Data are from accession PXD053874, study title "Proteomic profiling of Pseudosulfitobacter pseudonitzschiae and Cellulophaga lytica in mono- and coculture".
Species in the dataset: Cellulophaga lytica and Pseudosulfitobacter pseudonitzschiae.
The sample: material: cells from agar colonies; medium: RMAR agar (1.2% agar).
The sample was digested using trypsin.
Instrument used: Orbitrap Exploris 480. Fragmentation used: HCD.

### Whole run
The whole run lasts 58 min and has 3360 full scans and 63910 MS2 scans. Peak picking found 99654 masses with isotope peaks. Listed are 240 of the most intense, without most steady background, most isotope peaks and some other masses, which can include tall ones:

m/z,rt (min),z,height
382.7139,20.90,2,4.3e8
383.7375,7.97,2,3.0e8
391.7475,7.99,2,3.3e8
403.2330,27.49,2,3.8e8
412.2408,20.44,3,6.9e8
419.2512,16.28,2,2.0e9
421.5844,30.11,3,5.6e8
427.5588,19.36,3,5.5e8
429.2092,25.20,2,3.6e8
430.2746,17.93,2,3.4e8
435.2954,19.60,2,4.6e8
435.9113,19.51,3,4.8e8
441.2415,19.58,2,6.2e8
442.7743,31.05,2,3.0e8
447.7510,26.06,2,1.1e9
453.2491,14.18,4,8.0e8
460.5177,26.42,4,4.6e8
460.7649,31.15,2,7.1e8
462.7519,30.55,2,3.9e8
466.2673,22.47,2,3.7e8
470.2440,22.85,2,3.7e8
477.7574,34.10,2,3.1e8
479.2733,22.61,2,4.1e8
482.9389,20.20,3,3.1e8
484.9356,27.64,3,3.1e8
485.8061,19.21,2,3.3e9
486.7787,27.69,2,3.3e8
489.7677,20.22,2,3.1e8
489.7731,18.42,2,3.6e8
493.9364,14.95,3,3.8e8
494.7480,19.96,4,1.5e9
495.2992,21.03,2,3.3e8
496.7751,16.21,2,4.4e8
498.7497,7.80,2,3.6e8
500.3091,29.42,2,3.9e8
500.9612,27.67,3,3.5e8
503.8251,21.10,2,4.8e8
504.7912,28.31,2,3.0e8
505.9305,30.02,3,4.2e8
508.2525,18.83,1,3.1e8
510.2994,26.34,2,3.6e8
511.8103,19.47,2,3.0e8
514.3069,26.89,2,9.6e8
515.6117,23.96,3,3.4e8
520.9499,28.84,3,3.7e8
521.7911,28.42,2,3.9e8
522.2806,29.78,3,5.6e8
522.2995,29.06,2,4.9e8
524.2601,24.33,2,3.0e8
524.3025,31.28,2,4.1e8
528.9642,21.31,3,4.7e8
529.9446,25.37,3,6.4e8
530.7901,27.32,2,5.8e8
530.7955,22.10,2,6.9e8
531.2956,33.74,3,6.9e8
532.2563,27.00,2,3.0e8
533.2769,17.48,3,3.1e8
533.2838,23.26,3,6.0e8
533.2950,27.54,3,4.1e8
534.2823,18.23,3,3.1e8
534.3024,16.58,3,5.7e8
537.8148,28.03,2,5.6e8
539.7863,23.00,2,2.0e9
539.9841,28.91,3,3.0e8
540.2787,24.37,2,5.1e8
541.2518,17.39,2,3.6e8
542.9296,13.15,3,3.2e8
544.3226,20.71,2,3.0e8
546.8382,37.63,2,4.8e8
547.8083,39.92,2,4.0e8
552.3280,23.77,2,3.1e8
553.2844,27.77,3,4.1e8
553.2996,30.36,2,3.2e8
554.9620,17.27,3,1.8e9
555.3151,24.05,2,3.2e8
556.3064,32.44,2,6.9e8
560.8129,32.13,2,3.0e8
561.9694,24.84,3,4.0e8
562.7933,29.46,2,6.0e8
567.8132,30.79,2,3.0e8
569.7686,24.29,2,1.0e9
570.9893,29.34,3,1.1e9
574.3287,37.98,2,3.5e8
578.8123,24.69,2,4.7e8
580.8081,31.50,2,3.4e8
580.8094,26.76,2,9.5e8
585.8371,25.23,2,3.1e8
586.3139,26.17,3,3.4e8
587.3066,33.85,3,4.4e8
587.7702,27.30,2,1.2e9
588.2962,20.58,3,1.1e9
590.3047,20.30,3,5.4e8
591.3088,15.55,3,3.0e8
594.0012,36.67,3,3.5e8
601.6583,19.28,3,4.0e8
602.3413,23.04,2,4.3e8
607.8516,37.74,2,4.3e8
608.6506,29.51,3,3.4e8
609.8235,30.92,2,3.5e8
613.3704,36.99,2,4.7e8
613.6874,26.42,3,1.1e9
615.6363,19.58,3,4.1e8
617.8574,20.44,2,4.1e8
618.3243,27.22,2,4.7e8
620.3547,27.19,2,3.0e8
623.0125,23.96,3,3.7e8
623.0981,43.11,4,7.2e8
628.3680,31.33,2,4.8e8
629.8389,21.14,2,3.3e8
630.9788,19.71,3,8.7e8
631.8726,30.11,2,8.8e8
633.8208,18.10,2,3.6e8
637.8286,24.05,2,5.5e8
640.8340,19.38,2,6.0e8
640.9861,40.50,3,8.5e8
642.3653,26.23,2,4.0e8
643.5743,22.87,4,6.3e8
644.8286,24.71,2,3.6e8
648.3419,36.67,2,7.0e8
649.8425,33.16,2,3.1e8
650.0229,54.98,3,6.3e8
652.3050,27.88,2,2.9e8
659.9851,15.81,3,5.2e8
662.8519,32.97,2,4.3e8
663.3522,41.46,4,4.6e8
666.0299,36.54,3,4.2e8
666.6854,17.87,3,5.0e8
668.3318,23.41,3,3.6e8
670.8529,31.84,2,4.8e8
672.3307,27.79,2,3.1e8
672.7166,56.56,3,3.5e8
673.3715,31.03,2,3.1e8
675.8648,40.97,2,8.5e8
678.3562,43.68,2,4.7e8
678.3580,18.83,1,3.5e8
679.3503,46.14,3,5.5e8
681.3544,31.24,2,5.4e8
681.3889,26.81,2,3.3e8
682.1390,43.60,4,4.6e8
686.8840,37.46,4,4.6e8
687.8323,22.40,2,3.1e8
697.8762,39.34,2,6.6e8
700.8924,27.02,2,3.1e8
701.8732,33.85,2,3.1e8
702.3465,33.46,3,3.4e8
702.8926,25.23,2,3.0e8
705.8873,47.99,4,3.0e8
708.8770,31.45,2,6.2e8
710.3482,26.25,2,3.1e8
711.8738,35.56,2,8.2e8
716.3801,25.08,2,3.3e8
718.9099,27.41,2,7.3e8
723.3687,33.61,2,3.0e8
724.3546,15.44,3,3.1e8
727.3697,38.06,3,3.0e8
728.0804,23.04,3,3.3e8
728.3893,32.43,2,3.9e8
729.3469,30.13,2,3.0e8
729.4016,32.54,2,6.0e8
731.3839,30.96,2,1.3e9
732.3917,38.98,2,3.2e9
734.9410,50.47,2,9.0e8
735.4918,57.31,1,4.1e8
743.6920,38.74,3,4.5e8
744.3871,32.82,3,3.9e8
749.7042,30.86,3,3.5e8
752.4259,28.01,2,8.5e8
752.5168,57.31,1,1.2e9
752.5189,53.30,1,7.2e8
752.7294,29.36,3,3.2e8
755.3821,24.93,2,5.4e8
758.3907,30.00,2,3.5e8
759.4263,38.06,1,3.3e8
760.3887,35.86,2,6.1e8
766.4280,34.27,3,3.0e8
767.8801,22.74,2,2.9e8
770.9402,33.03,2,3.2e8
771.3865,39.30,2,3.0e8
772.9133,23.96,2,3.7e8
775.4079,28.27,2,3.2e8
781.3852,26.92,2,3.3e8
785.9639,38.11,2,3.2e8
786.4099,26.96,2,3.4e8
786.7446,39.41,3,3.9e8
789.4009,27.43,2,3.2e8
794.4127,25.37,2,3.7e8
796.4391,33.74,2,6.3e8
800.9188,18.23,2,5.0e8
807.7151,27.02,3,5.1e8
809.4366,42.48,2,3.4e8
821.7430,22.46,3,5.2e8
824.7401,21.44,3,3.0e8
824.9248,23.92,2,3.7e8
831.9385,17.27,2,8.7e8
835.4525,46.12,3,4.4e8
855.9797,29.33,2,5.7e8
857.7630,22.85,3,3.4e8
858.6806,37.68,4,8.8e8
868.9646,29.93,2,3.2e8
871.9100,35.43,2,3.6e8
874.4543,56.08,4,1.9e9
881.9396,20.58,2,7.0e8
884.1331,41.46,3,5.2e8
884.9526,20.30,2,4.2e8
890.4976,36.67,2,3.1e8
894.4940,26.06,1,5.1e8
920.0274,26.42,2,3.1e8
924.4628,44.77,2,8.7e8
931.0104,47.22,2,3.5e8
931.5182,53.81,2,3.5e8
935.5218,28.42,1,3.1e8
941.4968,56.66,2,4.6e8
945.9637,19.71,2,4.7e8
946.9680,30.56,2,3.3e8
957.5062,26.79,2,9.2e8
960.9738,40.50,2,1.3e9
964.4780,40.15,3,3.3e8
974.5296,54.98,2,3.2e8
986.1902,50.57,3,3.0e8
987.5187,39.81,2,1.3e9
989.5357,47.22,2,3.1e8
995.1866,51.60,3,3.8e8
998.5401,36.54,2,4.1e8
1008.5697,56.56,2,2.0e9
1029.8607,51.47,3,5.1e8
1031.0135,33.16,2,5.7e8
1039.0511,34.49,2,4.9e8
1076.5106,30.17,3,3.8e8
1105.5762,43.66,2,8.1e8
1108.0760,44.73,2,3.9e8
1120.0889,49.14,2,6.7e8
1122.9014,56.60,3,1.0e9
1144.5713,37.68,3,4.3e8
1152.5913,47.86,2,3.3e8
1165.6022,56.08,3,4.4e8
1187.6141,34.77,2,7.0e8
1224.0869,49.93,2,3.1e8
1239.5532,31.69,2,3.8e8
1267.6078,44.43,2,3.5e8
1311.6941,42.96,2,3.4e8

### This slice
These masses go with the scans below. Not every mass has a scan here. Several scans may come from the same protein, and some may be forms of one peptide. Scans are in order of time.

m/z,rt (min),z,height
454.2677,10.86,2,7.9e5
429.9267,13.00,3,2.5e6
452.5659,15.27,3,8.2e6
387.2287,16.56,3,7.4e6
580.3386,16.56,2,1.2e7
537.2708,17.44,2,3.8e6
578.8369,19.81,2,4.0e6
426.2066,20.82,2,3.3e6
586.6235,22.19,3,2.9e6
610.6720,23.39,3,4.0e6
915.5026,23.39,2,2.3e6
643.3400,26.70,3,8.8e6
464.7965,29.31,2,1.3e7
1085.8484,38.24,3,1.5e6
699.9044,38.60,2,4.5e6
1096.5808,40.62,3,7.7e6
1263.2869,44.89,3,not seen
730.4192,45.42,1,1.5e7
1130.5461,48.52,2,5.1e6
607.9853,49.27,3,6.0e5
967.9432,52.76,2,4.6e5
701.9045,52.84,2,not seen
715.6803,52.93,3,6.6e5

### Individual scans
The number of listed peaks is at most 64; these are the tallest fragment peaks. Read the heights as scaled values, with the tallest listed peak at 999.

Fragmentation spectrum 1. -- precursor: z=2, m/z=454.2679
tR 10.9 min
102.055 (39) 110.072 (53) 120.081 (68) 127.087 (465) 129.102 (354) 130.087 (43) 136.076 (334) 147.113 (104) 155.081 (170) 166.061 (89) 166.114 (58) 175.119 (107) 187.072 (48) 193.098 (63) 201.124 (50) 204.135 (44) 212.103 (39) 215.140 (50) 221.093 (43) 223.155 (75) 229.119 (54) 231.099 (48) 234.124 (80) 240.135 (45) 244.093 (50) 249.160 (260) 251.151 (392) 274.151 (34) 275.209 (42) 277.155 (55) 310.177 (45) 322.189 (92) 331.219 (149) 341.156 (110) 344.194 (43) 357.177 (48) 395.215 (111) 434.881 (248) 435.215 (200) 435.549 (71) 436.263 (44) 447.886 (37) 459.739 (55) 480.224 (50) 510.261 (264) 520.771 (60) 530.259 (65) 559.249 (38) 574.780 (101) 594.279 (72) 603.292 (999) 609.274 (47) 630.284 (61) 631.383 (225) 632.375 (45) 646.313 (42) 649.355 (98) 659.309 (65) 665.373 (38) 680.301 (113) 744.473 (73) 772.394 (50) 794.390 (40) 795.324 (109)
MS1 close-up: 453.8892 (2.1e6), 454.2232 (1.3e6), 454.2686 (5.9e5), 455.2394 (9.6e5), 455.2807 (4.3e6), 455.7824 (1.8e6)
Interpretation: YINELKK
Match probability: 0.45
Not ruled out: YLKENLK 0.10
More than one sequence is compatible with the scan.
From: Exodeoxyribonuclease III Xth (Celly_1098, F0RFH9), if the peptide is right
Fragment annotation (top candidate):
147.113 → y1
275.209 → y2
631.383 → y5
744.473 → y6
277.155 → b2
129.102 → y1-H2O
130.087 → y1-NH3
249.160 → a2
102.055 → imm. E
136.076 → imm. Y

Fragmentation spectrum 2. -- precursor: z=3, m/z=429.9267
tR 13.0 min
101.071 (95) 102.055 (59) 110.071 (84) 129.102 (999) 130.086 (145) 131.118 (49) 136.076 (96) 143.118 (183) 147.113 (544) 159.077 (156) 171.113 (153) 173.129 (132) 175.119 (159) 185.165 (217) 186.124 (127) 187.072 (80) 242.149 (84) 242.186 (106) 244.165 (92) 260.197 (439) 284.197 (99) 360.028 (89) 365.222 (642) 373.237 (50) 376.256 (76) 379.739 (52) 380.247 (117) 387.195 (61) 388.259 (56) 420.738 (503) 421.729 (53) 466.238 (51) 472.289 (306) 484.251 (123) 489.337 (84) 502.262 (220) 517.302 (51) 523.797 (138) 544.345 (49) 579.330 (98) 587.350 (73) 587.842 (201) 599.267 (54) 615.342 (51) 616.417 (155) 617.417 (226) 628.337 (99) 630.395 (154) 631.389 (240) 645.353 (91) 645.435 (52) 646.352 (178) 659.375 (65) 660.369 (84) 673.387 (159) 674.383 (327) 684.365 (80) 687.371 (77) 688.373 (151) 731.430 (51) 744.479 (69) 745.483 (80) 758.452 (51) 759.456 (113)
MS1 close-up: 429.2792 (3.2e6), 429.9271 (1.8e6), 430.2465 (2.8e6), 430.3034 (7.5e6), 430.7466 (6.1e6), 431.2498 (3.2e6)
Interpretation: IKDSLNQLTKK
Match probability: 0.90
From: NADP-dependent oxidoreductase domain protein (Celly_1137, F0RFL7)
Fragment annotation:
147.113 → y1
376.256 → y3
489.337 → y4
731.430 → y6
523.797 → y9^2+
587.842 → y10^2+
242.186 → b2
129.102 → y1-H2O
130.086 → y1-NH3
579.330 → y10-NH3^2+
101.071 → imm. Q

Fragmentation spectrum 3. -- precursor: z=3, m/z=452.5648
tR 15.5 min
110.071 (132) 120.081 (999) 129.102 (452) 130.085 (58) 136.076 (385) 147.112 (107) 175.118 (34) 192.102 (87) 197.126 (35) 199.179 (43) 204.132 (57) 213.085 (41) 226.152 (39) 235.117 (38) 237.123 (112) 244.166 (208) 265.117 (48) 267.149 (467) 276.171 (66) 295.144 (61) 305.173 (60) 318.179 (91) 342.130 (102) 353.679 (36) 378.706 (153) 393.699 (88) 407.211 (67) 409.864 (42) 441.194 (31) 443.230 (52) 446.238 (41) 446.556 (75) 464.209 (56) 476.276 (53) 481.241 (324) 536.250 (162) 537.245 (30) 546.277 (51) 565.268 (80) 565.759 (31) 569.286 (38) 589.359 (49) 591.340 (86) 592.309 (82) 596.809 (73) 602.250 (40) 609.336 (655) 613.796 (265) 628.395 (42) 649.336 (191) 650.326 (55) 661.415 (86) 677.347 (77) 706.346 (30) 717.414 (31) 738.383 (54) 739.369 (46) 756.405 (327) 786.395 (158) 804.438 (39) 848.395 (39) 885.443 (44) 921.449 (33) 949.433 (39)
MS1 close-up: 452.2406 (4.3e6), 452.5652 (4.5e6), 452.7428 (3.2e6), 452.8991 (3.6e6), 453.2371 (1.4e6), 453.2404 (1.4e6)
Interpretation: KPDEVHLEMTR at M+1
Match probability: 0.90
Not ruled out: YTAEHYPHIPK 0.05
More than one sequence is compatible with the scan.
From: Aldehyde dehydrogenase (Pyrroloquinoline-quinone) (Celly_2800, F0RB40)
Fragment annotation (top candidate):
175.118 → y1
276.171 → y2
407.211 → y3
536.250 → y4
649.336 → y5
786.395 → y6
393.699 → y6^2+
443.230 → y7^2+
565.268 → y9^2+
613.796 → y10^2+
226.152 → b2
569.286 → b5
706.346 → b6
353.679 → b6^2+
446.556 → parent-NH3^3+
110.071 → imm. H
Another precursor seems to contribute: FFKYNGK (2+), giving y1 147.112, y2 204.132, b2 295.144, y3 318.179, y4 481.241, y5 609.336, y6 756.405

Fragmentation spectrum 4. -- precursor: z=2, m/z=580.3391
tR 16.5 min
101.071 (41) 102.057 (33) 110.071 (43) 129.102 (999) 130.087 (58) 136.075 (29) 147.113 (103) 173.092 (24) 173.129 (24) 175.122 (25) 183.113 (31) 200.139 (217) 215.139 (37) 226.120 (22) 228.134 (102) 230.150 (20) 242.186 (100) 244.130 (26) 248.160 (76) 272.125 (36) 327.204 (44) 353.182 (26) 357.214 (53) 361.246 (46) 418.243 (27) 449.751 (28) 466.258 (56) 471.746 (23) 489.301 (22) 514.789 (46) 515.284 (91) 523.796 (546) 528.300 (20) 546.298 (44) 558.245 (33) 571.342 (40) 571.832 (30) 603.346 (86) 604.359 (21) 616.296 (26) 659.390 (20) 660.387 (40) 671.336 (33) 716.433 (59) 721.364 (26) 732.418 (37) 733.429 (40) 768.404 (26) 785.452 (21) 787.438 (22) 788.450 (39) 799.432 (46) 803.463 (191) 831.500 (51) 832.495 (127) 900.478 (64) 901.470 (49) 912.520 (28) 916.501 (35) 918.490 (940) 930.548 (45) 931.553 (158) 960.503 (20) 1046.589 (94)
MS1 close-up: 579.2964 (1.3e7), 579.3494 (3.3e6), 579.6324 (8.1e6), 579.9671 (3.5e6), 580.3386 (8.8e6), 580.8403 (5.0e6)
Relative to scan 2, the neutral mass is about 128.09 Da lighter. Shared peaks include scan 2's b2 and y1. Moved by the same mass, divided by the ion's charge: that scan's y3 to 248.160 (y2 here), y4 to 361.246 (y3 here), y6 to 603.346 (y5 here), y10^2+ to 523.796 (y9^2+ here).
Interpretation: IKDSLNQLTK
Match probability: 0.99
From: NADP-dependent oxidoreductase domain protein (Celly_1137, F0RFL7)
Fragment annotation:
147.113 → y1
248.160 → y2
361.246 → y3
489.301 → y4
603.346 → y5
716.433 → y6
803.463 → y7
918.490 → y8
1046.589 → y9
523.796 → y9^2+
242.186 → b2
357.214 → b3
799.432 → b7
912.520 → b8
129.102 → y1-H2O
130.087 → y1-NH3
230.150 → y2-H2O
785.452 → y7-H2O
900.478 → y8-H2O
901.470 → y8-NH3
514.789 → y9-H2O^2+
515.284 → y9-NH3^2+
200.139 → internal-LN-CO
215.139 → internal-LT
228.134 → internal-LN
244.130 → internal-KD
101.071 → imm. Q

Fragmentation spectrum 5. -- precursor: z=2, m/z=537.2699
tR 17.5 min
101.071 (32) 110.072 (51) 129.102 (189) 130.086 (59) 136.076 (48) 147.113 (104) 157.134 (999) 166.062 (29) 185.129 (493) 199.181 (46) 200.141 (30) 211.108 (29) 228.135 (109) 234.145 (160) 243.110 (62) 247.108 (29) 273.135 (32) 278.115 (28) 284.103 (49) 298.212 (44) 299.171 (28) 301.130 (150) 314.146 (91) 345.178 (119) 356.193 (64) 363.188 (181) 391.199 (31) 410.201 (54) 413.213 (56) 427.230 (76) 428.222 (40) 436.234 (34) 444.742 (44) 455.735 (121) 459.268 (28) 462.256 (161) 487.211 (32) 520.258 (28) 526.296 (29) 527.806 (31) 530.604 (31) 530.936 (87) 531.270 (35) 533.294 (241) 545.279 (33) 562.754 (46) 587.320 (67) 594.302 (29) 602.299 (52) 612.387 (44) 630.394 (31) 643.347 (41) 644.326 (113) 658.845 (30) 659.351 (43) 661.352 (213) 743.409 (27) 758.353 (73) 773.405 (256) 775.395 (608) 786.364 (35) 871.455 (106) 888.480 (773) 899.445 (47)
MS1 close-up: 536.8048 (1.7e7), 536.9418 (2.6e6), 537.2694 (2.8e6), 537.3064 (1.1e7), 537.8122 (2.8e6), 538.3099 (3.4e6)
Interpretation: YHWQGNIR
Match probability: 0.70
From: Two component, sigma54 specific, transcriptional regulator, Fis family (Celly_1159, F0RFN9), if the peptide is right
Fragment annotation:
459.268 → y4
773.405 → y6
455.735 → y7^2+
301.130 → b2
487.211 → b3
273.135 → a2
101.071 → imm. Q
110.072 → imm. H
136.076 → imm. Y
Another precursor seems to contribute: AILNQAVESK (2+), giving y1 147.113, b2 185.129, y2 234.145, b3 298.212, y3 363.188, y4 462.256, y5 533.294, y6 661.352, y7 775.395, y8 888.480

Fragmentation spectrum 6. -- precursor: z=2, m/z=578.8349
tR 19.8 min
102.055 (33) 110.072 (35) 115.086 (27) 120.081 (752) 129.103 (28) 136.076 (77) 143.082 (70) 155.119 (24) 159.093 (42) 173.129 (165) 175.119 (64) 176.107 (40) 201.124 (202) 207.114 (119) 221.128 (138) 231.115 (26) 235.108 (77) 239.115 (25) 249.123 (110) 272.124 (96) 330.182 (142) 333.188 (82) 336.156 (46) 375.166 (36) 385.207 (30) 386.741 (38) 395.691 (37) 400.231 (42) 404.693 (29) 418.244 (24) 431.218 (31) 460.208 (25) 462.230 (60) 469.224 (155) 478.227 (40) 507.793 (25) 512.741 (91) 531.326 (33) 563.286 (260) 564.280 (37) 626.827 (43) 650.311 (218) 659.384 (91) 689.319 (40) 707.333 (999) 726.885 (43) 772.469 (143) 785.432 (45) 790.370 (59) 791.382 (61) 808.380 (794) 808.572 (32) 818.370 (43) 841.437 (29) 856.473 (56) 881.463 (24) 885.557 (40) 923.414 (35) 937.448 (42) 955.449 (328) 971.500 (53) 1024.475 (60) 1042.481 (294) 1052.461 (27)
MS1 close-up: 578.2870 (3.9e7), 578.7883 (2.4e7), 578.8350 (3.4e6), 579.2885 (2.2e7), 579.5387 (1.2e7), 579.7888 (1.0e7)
Interpretation: AAEILQIDRK
Match probability: 0.90
From: Two component, sigma54 specific, transcriptional regulator, Fis family (Celly_1159, F0RFN9)
Fragment annotation:
418.244 → y3
531.326 → y4
659.384 → y5
772.469 → y6
386.741 → y6^2+
885.557 → y7
507.793 → y8^2+
143.082 → b2
272.124 → b3
385.207 → b4
129.103 → y1-H2O
400.231 → y3-H2O
115.086 → a2
102.055 → imm. E
Another precursor seems to contribute: LSFTGSTETGR (2+), giving y1 175.119, b2 201.124, y3 333.188, y4 462.230, y6 650.311, y7 707.333, y8 808.380, y9 955.449, y10 1042.481

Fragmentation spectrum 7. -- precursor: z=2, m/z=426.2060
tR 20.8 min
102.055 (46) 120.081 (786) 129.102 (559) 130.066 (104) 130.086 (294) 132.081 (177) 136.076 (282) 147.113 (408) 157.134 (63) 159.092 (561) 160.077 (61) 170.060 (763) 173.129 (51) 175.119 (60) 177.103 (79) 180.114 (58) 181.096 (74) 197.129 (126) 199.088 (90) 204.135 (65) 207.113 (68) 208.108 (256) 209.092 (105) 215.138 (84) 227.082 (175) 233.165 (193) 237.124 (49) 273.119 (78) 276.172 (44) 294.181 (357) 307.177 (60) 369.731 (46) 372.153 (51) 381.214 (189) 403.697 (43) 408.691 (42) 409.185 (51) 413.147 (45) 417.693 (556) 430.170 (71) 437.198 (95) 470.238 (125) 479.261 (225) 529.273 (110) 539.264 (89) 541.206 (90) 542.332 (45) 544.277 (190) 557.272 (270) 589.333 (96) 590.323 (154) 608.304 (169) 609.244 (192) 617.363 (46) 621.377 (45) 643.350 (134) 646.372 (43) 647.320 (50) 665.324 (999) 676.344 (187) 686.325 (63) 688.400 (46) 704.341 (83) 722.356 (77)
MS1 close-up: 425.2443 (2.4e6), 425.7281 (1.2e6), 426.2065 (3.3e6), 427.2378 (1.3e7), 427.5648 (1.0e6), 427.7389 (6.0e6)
Interpretation: no confident match

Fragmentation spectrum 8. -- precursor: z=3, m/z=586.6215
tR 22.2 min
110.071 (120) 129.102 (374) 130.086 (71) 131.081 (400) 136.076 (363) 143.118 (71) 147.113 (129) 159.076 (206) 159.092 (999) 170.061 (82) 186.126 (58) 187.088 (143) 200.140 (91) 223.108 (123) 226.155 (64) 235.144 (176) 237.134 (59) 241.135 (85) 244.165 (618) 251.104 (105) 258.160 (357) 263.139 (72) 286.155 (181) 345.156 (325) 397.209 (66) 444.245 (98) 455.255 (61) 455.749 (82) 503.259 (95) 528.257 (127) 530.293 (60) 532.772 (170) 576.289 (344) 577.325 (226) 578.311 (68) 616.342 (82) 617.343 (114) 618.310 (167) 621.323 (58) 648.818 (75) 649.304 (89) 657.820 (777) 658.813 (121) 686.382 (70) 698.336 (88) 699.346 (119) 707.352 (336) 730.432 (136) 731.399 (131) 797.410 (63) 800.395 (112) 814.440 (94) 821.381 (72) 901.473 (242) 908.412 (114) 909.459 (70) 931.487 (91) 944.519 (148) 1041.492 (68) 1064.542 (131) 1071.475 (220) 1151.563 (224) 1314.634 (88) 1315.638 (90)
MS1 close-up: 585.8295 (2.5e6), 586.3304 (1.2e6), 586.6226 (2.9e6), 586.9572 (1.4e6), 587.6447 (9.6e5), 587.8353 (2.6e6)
Interpretation: SAWVYSYSQNKAEPK
Match probability: 0.99
From: Uncharacterized protein (Celly_0380, F0RI89)
Fragment annotation:
147.113 → y1
244.165 → y2
444.245 → y4
686.382 → y6
814.440 → y7
901.473 → y8
1064.542 → y9
532.772 → y9^2+
1151.563 → y10
576.289 → y10^2+
707.352 → y12^2+
800.395 → y13^2+
159.076 → b2
345.156 → b3
129.102 → y1-H2O
130.086 → y1-NH3
226.155 → y2-H2O
797.410 → y7-NH3
648.818 → y11-H2O^2+
131.081 → a2
200.140 → internal-KA
223.108 → internal-YS-CO
235.144 → internal-VY-CO
251.104 → internal-YS
258.160 → internal-WV-CO
263.139 → internal-VY
286.155 → internal-WV
136.076 → imm. Y
159.092 → imm. W

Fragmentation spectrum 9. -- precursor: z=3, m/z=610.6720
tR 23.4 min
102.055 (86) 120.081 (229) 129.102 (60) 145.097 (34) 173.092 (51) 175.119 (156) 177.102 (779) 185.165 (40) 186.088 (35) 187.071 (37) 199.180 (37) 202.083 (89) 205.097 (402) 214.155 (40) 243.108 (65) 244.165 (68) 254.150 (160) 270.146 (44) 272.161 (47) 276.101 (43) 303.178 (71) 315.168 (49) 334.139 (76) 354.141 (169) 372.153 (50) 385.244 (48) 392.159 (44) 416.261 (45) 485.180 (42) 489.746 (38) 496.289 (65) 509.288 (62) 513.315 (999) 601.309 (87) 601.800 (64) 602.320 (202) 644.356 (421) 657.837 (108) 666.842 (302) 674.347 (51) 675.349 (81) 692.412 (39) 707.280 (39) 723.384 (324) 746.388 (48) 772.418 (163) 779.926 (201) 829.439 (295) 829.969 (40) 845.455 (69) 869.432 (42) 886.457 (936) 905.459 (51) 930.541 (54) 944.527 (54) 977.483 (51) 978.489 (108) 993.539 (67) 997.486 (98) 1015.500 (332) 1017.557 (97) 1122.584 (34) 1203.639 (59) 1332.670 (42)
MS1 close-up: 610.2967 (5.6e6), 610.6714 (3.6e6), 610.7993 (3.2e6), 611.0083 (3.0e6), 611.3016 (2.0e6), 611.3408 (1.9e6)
Interpretation: ATVLIEGESGTGKELVAR
Match probability: 0.90
From: Two component, sigma54 specific, transcriptional regulator, Fis family (Celly_1159, F0RFN9)
Fragment annotation:
175.119 → y1
930.541 → y9
509.288 → y10^2+
1203.639 → y12
602.320 → y12^2+
1332.670 → y13
666.842 → y13^2+
723.384 → y14^2+
779.926 → y15^2+
173.092 → b2
272.161 → b3
385.244 → b4
657.837 → y13-H2O^2+
254.150 → b3-H2O
145.097 → a2
244.165 → a3
315.168 → internal-GKE
102.055 → imm. E

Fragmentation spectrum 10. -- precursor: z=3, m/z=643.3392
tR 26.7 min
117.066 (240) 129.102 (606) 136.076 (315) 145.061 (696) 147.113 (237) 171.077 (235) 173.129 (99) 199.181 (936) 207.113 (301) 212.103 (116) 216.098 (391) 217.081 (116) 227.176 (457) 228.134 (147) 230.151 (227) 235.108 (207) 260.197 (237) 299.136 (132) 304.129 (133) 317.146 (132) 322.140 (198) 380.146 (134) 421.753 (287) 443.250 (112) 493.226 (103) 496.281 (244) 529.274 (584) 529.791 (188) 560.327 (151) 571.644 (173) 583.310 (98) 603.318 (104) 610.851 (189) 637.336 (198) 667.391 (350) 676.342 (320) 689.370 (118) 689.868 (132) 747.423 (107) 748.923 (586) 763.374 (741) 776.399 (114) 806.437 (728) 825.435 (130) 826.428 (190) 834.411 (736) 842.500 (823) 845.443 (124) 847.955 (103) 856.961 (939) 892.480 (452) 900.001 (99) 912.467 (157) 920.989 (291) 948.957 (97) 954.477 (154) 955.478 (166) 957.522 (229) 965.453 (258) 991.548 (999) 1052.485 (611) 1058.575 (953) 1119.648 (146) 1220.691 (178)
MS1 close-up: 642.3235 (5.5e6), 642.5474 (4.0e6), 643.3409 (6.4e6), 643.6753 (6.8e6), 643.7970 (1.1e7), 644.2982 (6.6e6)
Interpretation: SGATDYLTKPFTKEELK
Match probability: 0.99
From: Two component, sigma54 specific, transcriptional regulator, Fis family (Celly_1159, F0RFN9)
Fragment annotation:
147.113 → y1
260.197 → y2
747.423 → y6
991.548 → y8
496.281 → y8^2+
1119.648 → y9
560.327 → y9^2+
1220.691 → y10
610.851 → y10^2+
667.391 → y11^2+
748.923 → y12^2+
806.437 → y13^2+
856.961 → y14^2+
571.644 → y14^3+
892.480 → y15^2+
920.989 → y16^2+
145.061 → b2
216.098 → b3
317.146 → b4
129.102 → y1-H2O
847.955 → y14-H2O^2+
299.136 → b4-H2O
117.066 → a2
637.336 → parent-H2O^3+
217.081 → internal-TD
230.151 → internal-TK
380.146 → internal-TDY
603.318 → internal-PFTKE
136.076 → imm. Y
Another precursor seems to contribute: AYSMASFPAEGR (2+), giving b2 235.108, b3 322.140, y5 529.274, y6 676.342, y7 763.374, y8 834.411, y9 965.453, y10 1052.485

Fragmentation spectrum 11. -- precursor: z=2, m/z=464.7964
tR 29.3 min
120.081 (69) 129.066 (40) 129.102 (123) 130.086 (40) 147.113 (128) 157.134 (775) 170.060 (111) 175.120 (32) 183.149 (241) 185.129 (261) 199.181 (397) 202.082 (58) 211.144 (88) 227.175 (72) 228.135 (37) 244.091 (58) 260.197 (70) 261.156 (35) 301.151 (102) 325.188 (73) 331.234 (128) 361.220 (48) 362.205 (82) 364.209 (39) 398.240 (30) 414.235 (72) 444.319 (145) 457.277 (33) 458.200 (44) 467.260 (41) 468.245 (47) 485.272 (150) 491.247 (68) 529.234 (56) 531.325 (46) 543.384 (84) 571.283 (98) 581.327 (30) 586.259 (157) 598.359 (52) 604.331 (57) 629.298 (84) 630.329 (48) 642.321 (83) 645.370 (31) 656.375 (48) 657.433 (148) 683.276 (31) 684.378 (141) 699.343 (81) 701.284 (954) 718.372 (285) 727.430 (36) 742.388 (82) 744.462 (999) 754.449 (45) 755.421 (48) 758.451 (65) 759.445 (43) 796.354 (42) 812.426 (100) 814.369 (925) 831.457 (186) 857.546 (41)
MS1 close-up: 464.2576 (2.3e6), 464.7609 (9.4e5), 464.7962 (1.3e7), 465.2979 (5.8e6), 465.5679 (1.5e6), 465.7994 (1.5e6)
Interpretation: KDGALAILK
Match probability: 0.60
Not ruled out: KDGALIALK 0.30
These differ by one swap of neighbours.
From: Cytochrome C biogenesis protein CycH (SUH3_06495, A0A073IYG6, Pseudosulfitobacter pseudonitzschiae), if the peptide is right
Fragment annotation (top candidate):
147.113 → y1
260.197 → y2
444.319 → y4
301.151 → b3
485.272 → b5
129.102 → y1-H2O
130.086 → y1-NH3
467.260 → b5-H2O
468.245 → b5-NH3
457.277 → a5

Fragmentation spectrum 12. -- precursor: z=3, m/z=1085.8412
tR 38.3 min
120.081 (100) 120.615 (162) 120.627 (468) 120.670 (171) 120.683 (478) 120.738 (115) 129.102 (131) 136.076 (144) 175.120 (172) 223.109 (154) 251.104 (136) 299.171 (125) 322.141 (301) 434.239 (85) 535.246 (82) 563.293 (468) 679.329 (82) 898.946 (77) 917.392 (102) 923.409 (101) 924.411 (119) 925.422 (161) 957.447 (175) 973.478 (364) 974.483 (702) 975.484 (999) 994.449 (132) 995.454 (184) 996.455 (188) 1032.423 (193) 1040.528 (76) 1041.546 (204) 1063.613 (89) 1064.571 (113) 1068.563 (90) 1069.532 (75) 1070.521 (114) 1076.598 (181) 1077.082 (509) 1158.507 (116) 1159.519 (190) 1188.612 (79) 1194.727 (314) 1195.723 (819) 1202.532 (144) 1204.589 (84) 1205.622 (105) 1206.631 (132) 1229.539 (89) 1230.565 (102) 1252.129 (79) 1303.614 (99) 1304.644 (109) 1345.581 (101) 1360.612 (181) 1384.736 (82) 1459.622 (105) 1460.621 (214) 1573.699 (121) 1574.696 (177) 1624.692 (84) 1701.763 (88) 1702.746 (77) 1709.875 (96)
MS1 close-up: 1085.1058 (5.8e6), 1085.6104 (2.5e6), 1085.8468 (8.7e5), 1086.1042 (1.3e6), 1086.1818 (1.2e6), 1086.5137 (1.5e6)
Interpretation: GYSGVAILSKTEPDNVTYGTGIDYMDFEGR
Match probability: 0.60
From: Exodeoxyribonuclease III Xth (Celly_1098, F0RFH9), if the peptide is right
Fragment annotation:
175.120 → y1
917.392 → y7
1032.423 → y8
1202.532 → y10
1624.692 → y14
535.246 → b6
1206.631 → b12
1188.612 → b12-H2O
120.081 → imm. F
136.076 → imm. Y

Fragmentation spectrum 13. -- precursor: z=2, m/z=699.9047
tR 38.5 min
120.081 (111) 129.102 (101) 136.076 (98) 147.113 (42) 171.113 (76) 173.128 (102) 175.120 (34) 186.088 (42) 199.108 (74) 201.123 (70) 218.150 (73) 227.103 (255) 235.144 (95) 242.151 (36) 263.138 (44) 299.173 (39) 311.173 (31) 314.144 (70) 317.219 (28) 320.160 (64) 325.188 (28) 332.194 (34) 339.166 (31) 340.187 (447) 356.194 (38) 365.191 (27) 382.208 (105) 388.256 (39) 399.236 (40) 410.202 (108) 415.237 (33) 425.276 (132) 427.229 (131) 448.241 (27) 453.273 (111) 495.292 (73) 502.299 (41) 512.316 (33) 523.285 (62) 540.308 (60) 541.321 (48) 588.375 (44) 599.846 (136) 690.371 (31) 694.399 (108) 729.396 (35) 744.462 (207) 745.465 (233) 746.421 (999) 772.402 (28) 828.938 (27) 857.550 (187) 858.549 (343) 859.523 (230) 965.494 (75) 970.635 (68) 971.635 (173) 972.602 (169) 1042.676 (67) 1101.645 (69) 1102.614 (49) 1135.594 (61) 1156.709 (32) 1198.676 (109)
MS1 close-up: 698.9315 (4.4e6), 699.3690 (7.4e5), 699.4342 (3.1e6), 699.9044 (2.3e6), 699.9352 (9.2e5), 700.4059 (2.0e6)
Interpretation: VTPELIPFGLNAK
Match probability: 0.99
From: Uncharacterized protein (Celly_0380, F0RI89)
Fragment annotation:
147.113 → y1
218.150 → y2
332.194 → y3
502.299 → y5
325.188 → y6^2+
746.421 → y7
1198.676 → y11
599.846 → y11^2+
201.123 → b2
540.308 → b5
129.102 → y1-H2O
729.396 → y7-NH3
173.128 → a2
299.173 → internal-LNA
340.187 → internal-PEL
415.237 → internal-IPFG
453.273 → internal-PELI
120.081 → imm. F
Another precursor seems to contribute: LGANAILGVSLAVAK (2+), giving b2 171.113, b3 242.151, y3 317.219, b4 356.194, y4 388.256, b5 427.229, y6 588.375, y8 744.462, y9 857.550, y10 970.635

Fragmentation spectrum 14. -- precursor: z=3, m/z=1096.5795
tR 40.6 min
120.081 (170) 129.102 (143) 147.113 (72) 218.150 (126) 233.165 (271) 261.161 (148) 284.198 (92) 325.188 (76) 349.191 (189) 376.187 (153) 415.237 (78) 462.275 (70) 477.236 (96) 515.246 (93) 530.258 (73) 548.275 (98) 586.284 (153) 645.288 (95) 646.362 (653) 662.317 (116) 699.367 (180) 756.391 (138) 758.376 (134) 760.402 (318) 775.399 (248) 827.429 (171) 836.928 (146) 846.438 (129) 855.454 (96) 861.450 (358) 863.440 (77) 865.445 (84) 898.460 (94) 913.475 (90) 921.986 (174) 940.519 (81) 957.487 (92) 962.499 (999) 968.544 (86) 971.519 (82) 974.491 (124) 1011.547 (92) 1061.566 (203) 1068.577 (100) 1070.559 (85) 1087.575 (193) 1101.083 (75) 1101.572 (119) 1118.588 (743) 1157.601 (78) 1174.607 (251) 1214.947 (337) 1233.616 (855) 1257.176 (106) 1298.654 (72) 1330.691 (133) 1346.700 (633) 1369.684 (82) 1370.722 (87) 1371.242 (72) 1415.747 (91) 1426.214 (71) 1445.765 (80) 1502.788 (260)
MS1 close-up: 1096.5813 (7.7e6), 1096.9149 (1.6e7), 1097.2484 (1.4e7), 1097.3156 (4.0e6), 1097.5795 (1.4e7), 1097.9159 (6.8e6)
Interpretation: unknown

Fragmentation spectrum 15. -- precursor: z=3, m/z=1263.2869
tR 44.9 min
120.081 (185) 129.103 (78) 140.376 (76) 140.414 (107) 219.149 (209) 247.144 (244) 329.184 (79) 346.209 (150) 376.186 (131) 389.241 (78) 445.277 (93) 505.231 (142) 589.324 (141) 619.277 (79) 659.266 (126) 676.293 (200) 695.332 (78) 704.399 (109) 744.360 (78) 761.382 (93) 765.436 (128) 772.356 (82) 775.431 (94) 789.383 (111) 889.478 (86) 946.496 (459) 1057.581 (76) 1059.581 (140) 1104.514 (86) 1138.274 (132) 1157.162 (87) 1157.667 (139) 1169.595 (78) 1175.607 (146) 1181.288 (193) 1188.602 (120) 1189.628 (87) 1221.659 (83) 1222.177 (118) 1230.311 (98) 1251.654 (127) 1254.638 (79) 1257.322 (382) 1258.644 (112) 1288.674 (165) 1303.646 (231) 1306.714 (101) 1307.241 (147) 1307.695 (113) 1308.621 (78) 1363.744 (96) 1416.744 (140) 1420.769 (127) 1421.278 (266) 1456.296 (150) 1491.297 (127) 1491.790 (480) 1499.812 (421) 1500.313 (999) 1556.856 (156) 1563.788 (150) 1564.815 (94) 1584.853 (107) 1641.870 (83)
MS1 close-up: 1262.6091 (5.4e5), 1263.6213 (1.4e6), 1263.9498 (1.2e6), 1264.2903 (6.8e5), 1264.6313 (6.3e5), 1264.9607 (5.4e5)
Interpretation: GAFTGANENKNGFFQAANNGTLFLDEIGNASTAVQAK
Match probability: 0.90
From: Two component, sigma54 specific, transcriptional regulator, Fis family (Celly_1159, F0RFN9)
Fragment annotation:
346.209 → y3
445.277 → y4
704.399 → y7
775.431 → y8
889.478 → y9
946.496 → y10
1059.581 → y11
1188.602 → y12
1303.646 → y13
1416.744 → y14
1563.788 → y15
505.231 → b6
619.277 → b7
1104.514 → b11
1308.621 → b13
129.103 → y1-H2O
329.184 → y3-NH3
376.186 → internal-FLD
120.081 → imm. F

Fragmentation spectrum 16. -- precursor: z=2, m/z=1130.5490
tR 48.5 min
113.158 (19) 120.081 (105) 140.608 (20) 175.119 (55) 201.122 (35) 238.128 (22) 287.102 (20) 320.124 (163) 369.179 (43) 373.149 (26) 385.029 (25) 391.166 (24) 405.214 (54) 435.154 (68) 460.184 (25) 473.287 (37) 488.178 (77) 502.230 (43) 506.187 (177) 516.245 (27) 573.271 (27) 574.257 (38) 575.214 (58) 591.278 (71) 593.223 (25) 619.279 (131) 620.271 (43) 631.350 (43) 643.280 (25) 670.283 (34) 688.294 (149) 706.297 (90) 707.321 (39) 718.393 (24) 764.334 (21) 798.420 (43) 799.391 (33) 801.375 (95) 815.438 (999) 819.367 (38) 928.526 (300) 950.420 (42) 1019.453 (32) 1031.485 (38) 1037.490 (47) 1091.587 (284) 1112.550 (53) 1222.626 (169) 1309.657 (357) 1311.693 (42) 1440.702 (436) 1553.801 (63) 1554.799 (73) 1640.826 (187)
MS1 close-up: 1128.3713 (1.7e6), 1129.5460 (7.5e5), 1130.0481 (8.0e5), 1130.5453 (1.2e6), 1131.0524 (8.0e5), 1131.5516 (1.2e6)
Interpretation: ADFGDISIMSMYLPSGTNLAR at M+1
Match probability: 0.99
From: Exodeoxyribonuclease III Xth (Celly_1098, F0RFH9)
Fragment annotation:
175.119 → y1
473.287 → y4
631.350 → y6
718.393 → y7
815.438 → y8
928.526 → y9
1091.587 → y10
1222.626 → y11
1309.657 → y12
1440.702 → y13
1553.801 → y14
1640.826 → y15
391.166 → b4
506.187 → b5
619.279 → b6
706.297 → b7
950.420 → b9
798.420 → y8-NH3
373.149 → b4-H2O
488.178 → b5-H2O
688.294 → b7-H2O
801.375 → b8-H2O
1019.453 → b10-H2O
591.278 → a6
201.122 → internal-IS
320.124 → internal-DFG
435.154 → internal-DFGD
120.081 → imm. F
1554.799 → y14 13C

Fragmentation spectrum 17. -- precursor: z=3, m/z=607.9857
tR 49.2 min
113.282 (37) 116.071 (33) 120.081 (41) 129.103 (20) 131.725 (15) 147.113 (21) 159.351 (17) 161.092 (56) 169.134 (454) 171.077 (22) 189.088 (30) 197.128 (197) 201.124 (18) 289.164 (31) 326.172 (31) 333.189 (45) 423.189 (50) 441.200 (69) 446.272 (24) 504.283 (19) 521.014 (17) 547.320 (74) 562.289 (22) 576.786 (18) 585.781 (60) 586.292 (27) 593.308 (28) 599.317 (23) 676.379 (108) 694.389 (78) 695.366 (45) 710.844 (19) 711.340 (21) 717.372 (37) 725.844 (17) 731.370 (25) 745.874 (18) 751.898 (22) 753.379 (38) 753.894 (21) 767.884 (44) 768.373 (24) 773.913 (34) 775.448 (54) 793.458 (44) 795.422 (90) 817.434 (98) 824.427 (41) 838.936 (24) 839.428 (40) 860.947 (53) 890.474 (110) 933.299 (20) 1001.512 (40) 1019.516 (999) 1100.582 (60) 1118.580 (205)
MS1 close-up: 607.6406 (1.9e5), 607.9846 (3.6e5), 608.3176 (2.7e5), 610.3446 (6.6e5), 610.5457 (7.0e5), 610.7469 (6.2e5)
Interpretation: unassigned

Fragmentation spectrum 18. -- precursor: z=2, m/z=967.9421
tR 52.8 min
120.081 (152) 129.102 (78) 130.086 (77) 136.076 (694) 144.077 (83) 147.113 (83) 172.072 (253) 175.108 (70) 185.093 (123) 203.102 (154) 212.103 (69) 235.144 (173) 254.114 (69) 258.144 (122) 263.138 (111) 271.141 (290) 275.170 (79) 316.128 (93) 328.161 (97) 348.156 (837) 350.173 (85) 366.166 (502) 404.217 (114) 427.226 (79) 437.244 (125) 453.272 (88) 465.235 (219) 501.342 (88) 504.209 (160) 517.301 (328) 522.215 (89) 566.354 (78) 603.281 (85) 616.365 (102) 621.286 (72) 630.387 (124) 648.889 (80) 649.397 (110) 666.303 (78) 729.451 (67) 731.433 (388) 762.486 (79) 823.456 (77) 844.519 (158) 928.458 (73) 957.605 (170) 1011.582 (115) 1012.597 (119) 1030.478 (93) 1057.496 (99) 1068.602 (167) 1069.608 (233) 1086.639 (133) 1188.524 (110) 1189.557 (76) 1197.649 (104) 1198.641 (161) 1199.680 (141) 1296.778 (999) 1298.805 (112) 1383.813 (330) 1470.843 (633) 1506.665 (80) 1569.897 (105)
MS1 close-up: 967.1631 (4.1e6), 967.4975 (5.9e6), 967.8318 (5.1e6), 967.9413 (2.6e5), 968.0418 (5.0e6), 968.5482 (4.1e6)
Interpretation: EWIGNFMESGFIDSFR
Match probability: 0.90
From: Exodeoxyribonuclease III Xth (Celly_1098, F0RFH9)
Fragment annotation:
928.458 → y8
1057.496 → y9
1188.524 → y10
1506.665 → y13
316.128 → b2
120.081 → imm. F
Another precursor seems to contribute: NGVGVFDVSHMGEFLIEGPNALDLIQK (3+), giving y1 147.113, b2 172.072, b3 271.141, y2 275.170, b4 328.161, b5 427.226, y4 501.342, y5 616.365, y6 729.451, y9 1011.582, y10 1068.602, y11 1197.649

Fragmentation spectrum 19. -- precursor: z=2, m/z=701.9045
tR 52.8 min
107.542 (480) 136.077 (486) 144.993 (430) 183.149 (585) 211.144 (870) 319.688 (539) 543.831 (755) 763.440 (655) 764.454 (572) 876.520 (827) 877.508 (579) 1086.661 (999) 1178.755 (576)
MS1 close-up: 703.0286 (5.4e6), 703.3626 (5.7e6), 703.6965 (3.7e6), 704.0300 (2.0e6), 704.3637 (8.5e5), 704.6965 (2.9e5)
Interpretation: SDIPLLVEQFLK at M+1
Match probability: 0.85
From: Two component, sigma54 specific, transcriptional regulator, Fis family (Celly_1159, F0RFN9)
Fragment annotation:
763.440 → y6
876.520 → y7
1086.661 → y9
543.831 → y9^2+

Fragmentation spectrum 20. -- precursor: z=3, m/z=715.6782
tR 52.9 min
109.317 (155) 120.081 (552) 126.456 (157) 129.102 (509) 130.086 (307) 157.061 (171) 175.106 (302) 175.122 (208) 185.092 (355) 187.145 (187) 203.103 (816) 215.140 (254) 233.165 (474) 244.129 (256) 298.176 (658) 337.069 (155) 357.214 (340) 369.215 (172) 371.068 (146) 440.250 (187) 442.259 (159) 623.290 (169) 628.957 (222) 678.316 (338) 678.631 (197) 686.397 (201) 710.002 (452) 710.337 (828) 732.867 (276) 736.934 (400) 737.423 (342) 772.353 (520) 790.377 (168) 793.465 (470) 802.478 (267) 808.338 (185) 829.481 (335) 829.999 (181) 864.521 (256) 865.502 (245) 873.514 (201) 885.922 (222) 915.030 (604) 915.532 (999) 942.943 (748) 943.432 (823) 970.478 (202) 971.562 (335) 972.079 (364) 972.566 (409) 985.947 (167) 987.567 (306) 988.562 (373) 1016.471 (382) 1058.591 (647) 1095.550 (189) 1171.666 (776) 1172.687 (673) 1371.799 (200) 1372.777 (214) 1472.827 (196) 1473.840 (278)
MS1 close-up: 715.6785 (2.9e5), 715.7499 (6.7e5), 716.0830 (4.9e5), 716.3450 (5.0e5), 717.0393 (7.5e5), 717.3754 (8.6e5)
Interpretation: unknown

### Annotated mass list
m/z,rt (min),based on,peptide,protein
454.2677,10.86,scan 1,YINELKK (only a guess),"Exodeoxyribonuclease III Xth (F0RFH9), if the peptide is right"
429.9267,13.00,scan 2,IKDSLNQLTKK,NADP-dependent oxidoreductase domain protein (F0RFL7)
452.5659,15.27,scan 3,KPDEVHLEMTR at M+1,Aldehyde dehydrogenase (Pyrroloquinoline-quinone) (F0RB40)
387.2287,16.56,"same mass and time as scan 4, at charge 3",IKDSLNQLTK,NADP-dependent oxidoreductase domain protein (F0RFL7)
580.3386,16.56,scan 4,IKDSLNQLTK,NADP-dependent oxidoreductase domain protein (F0RFL7)
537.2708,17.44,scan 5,YHWQGNIR (uncertain),"Two component, sigma54 specific, transcriptional regulator, Fis family (F0RFN9), if the peptide is right"
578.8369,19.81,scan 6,AAEILQIDRK,"Two component, sigma54 specific, transcriptional regulator, Fis family (F0RFN9)"
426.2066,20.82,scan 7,no label,-
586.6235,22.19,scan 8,SAWVYSYSQNKAEPK,Uncharacterized protein (F0RI89)
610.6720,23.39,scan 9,ATVLIEGESGTGKELVAR,"Two component, sigma54 specific, transcriptional regulator, Fis family (F0RFN9)"
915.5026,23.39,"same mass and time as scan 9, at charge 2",ATVLIEGESGTGKELVAR,"Two component, sigma54 specific, transcriptional regulator, Fis family (F0RFN9)"
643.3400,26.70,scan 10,SGATDYLTKPFTKEELK,"Two component, sigma54 specific, transcriptional regulator, Fis family (F0RFN9)"
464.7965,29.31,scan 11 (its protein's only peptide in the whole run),KDGALAILK (uncertain),"Cytochrome C biogenesis protein CycH (A0A073IYG6), if the peptide is right (rests on one peptide)"
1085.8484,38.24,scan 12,GYSGVAILSKTEPDNVTYGTGIDYMDFEGR (uncertain),"Exodeoxyribonuclease III Xth (F0RFH9), if the peptide is right"
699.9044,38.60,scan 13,VTPELIPFGLNAK,Uncharacterized protein (F0RI89)
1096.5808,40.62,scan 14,no label,-
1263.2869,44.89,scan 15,GAFTGANENKNGFFQAANNGTLFLDEIGNASTAVQAK,"Two component, sigma54 specific, transcriptional regulator, Fis family (F0RFN9)"
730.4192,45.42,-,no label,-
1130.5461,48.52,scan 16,ADFGDISIMSMYLPSGTNLAR at M+1,Exodeoxyribonuclease III Xth (F0RFH9)
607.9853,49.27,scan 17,no label,-
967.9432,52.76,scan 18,EWIGNFMESGFIDSFR,Exodeoxyribonuclease III Xth (F0RFH9)
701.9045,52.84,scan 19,SDIPLLVEQFLK at M+1,"Two component, sigma54 specific, transcriptional regulator, Fis family (F0RFN9)"
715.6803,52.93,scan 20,no label,-

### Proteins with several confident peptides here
- Scans 2 and 4: 2 peptides of NADP-dependent oxidoreductase domain protein (Celly_1137, F0RFL7). These scans cover residues 220-230 of its 291 residues.
- Scans 6, 9, 10, 15 and 19: 5 peptides of Two component, sigma54 specific, transcriptional regulator, Fis family (Celly_1159, F0RFN9). These scans cover residues 98-114, 166-183, 219-255, 320-331 and 424-433 of its 440 residues. Scan 5 may belong here too.
- Scans 8 and 13: 2 peptides of Uncharacterized protein (Celly_0380, F0RI89). These scans cover residues 154-166 and 169-183 of its 296 residues.
- Scans 16 and 18: 2 peptides of Exodeoxyribonuclease III Xth (Celly_1098, F0RFH9). These scans cover residues 98-118 and 176-191 of its 254 residues. Scans 1 and 12 may belong here too.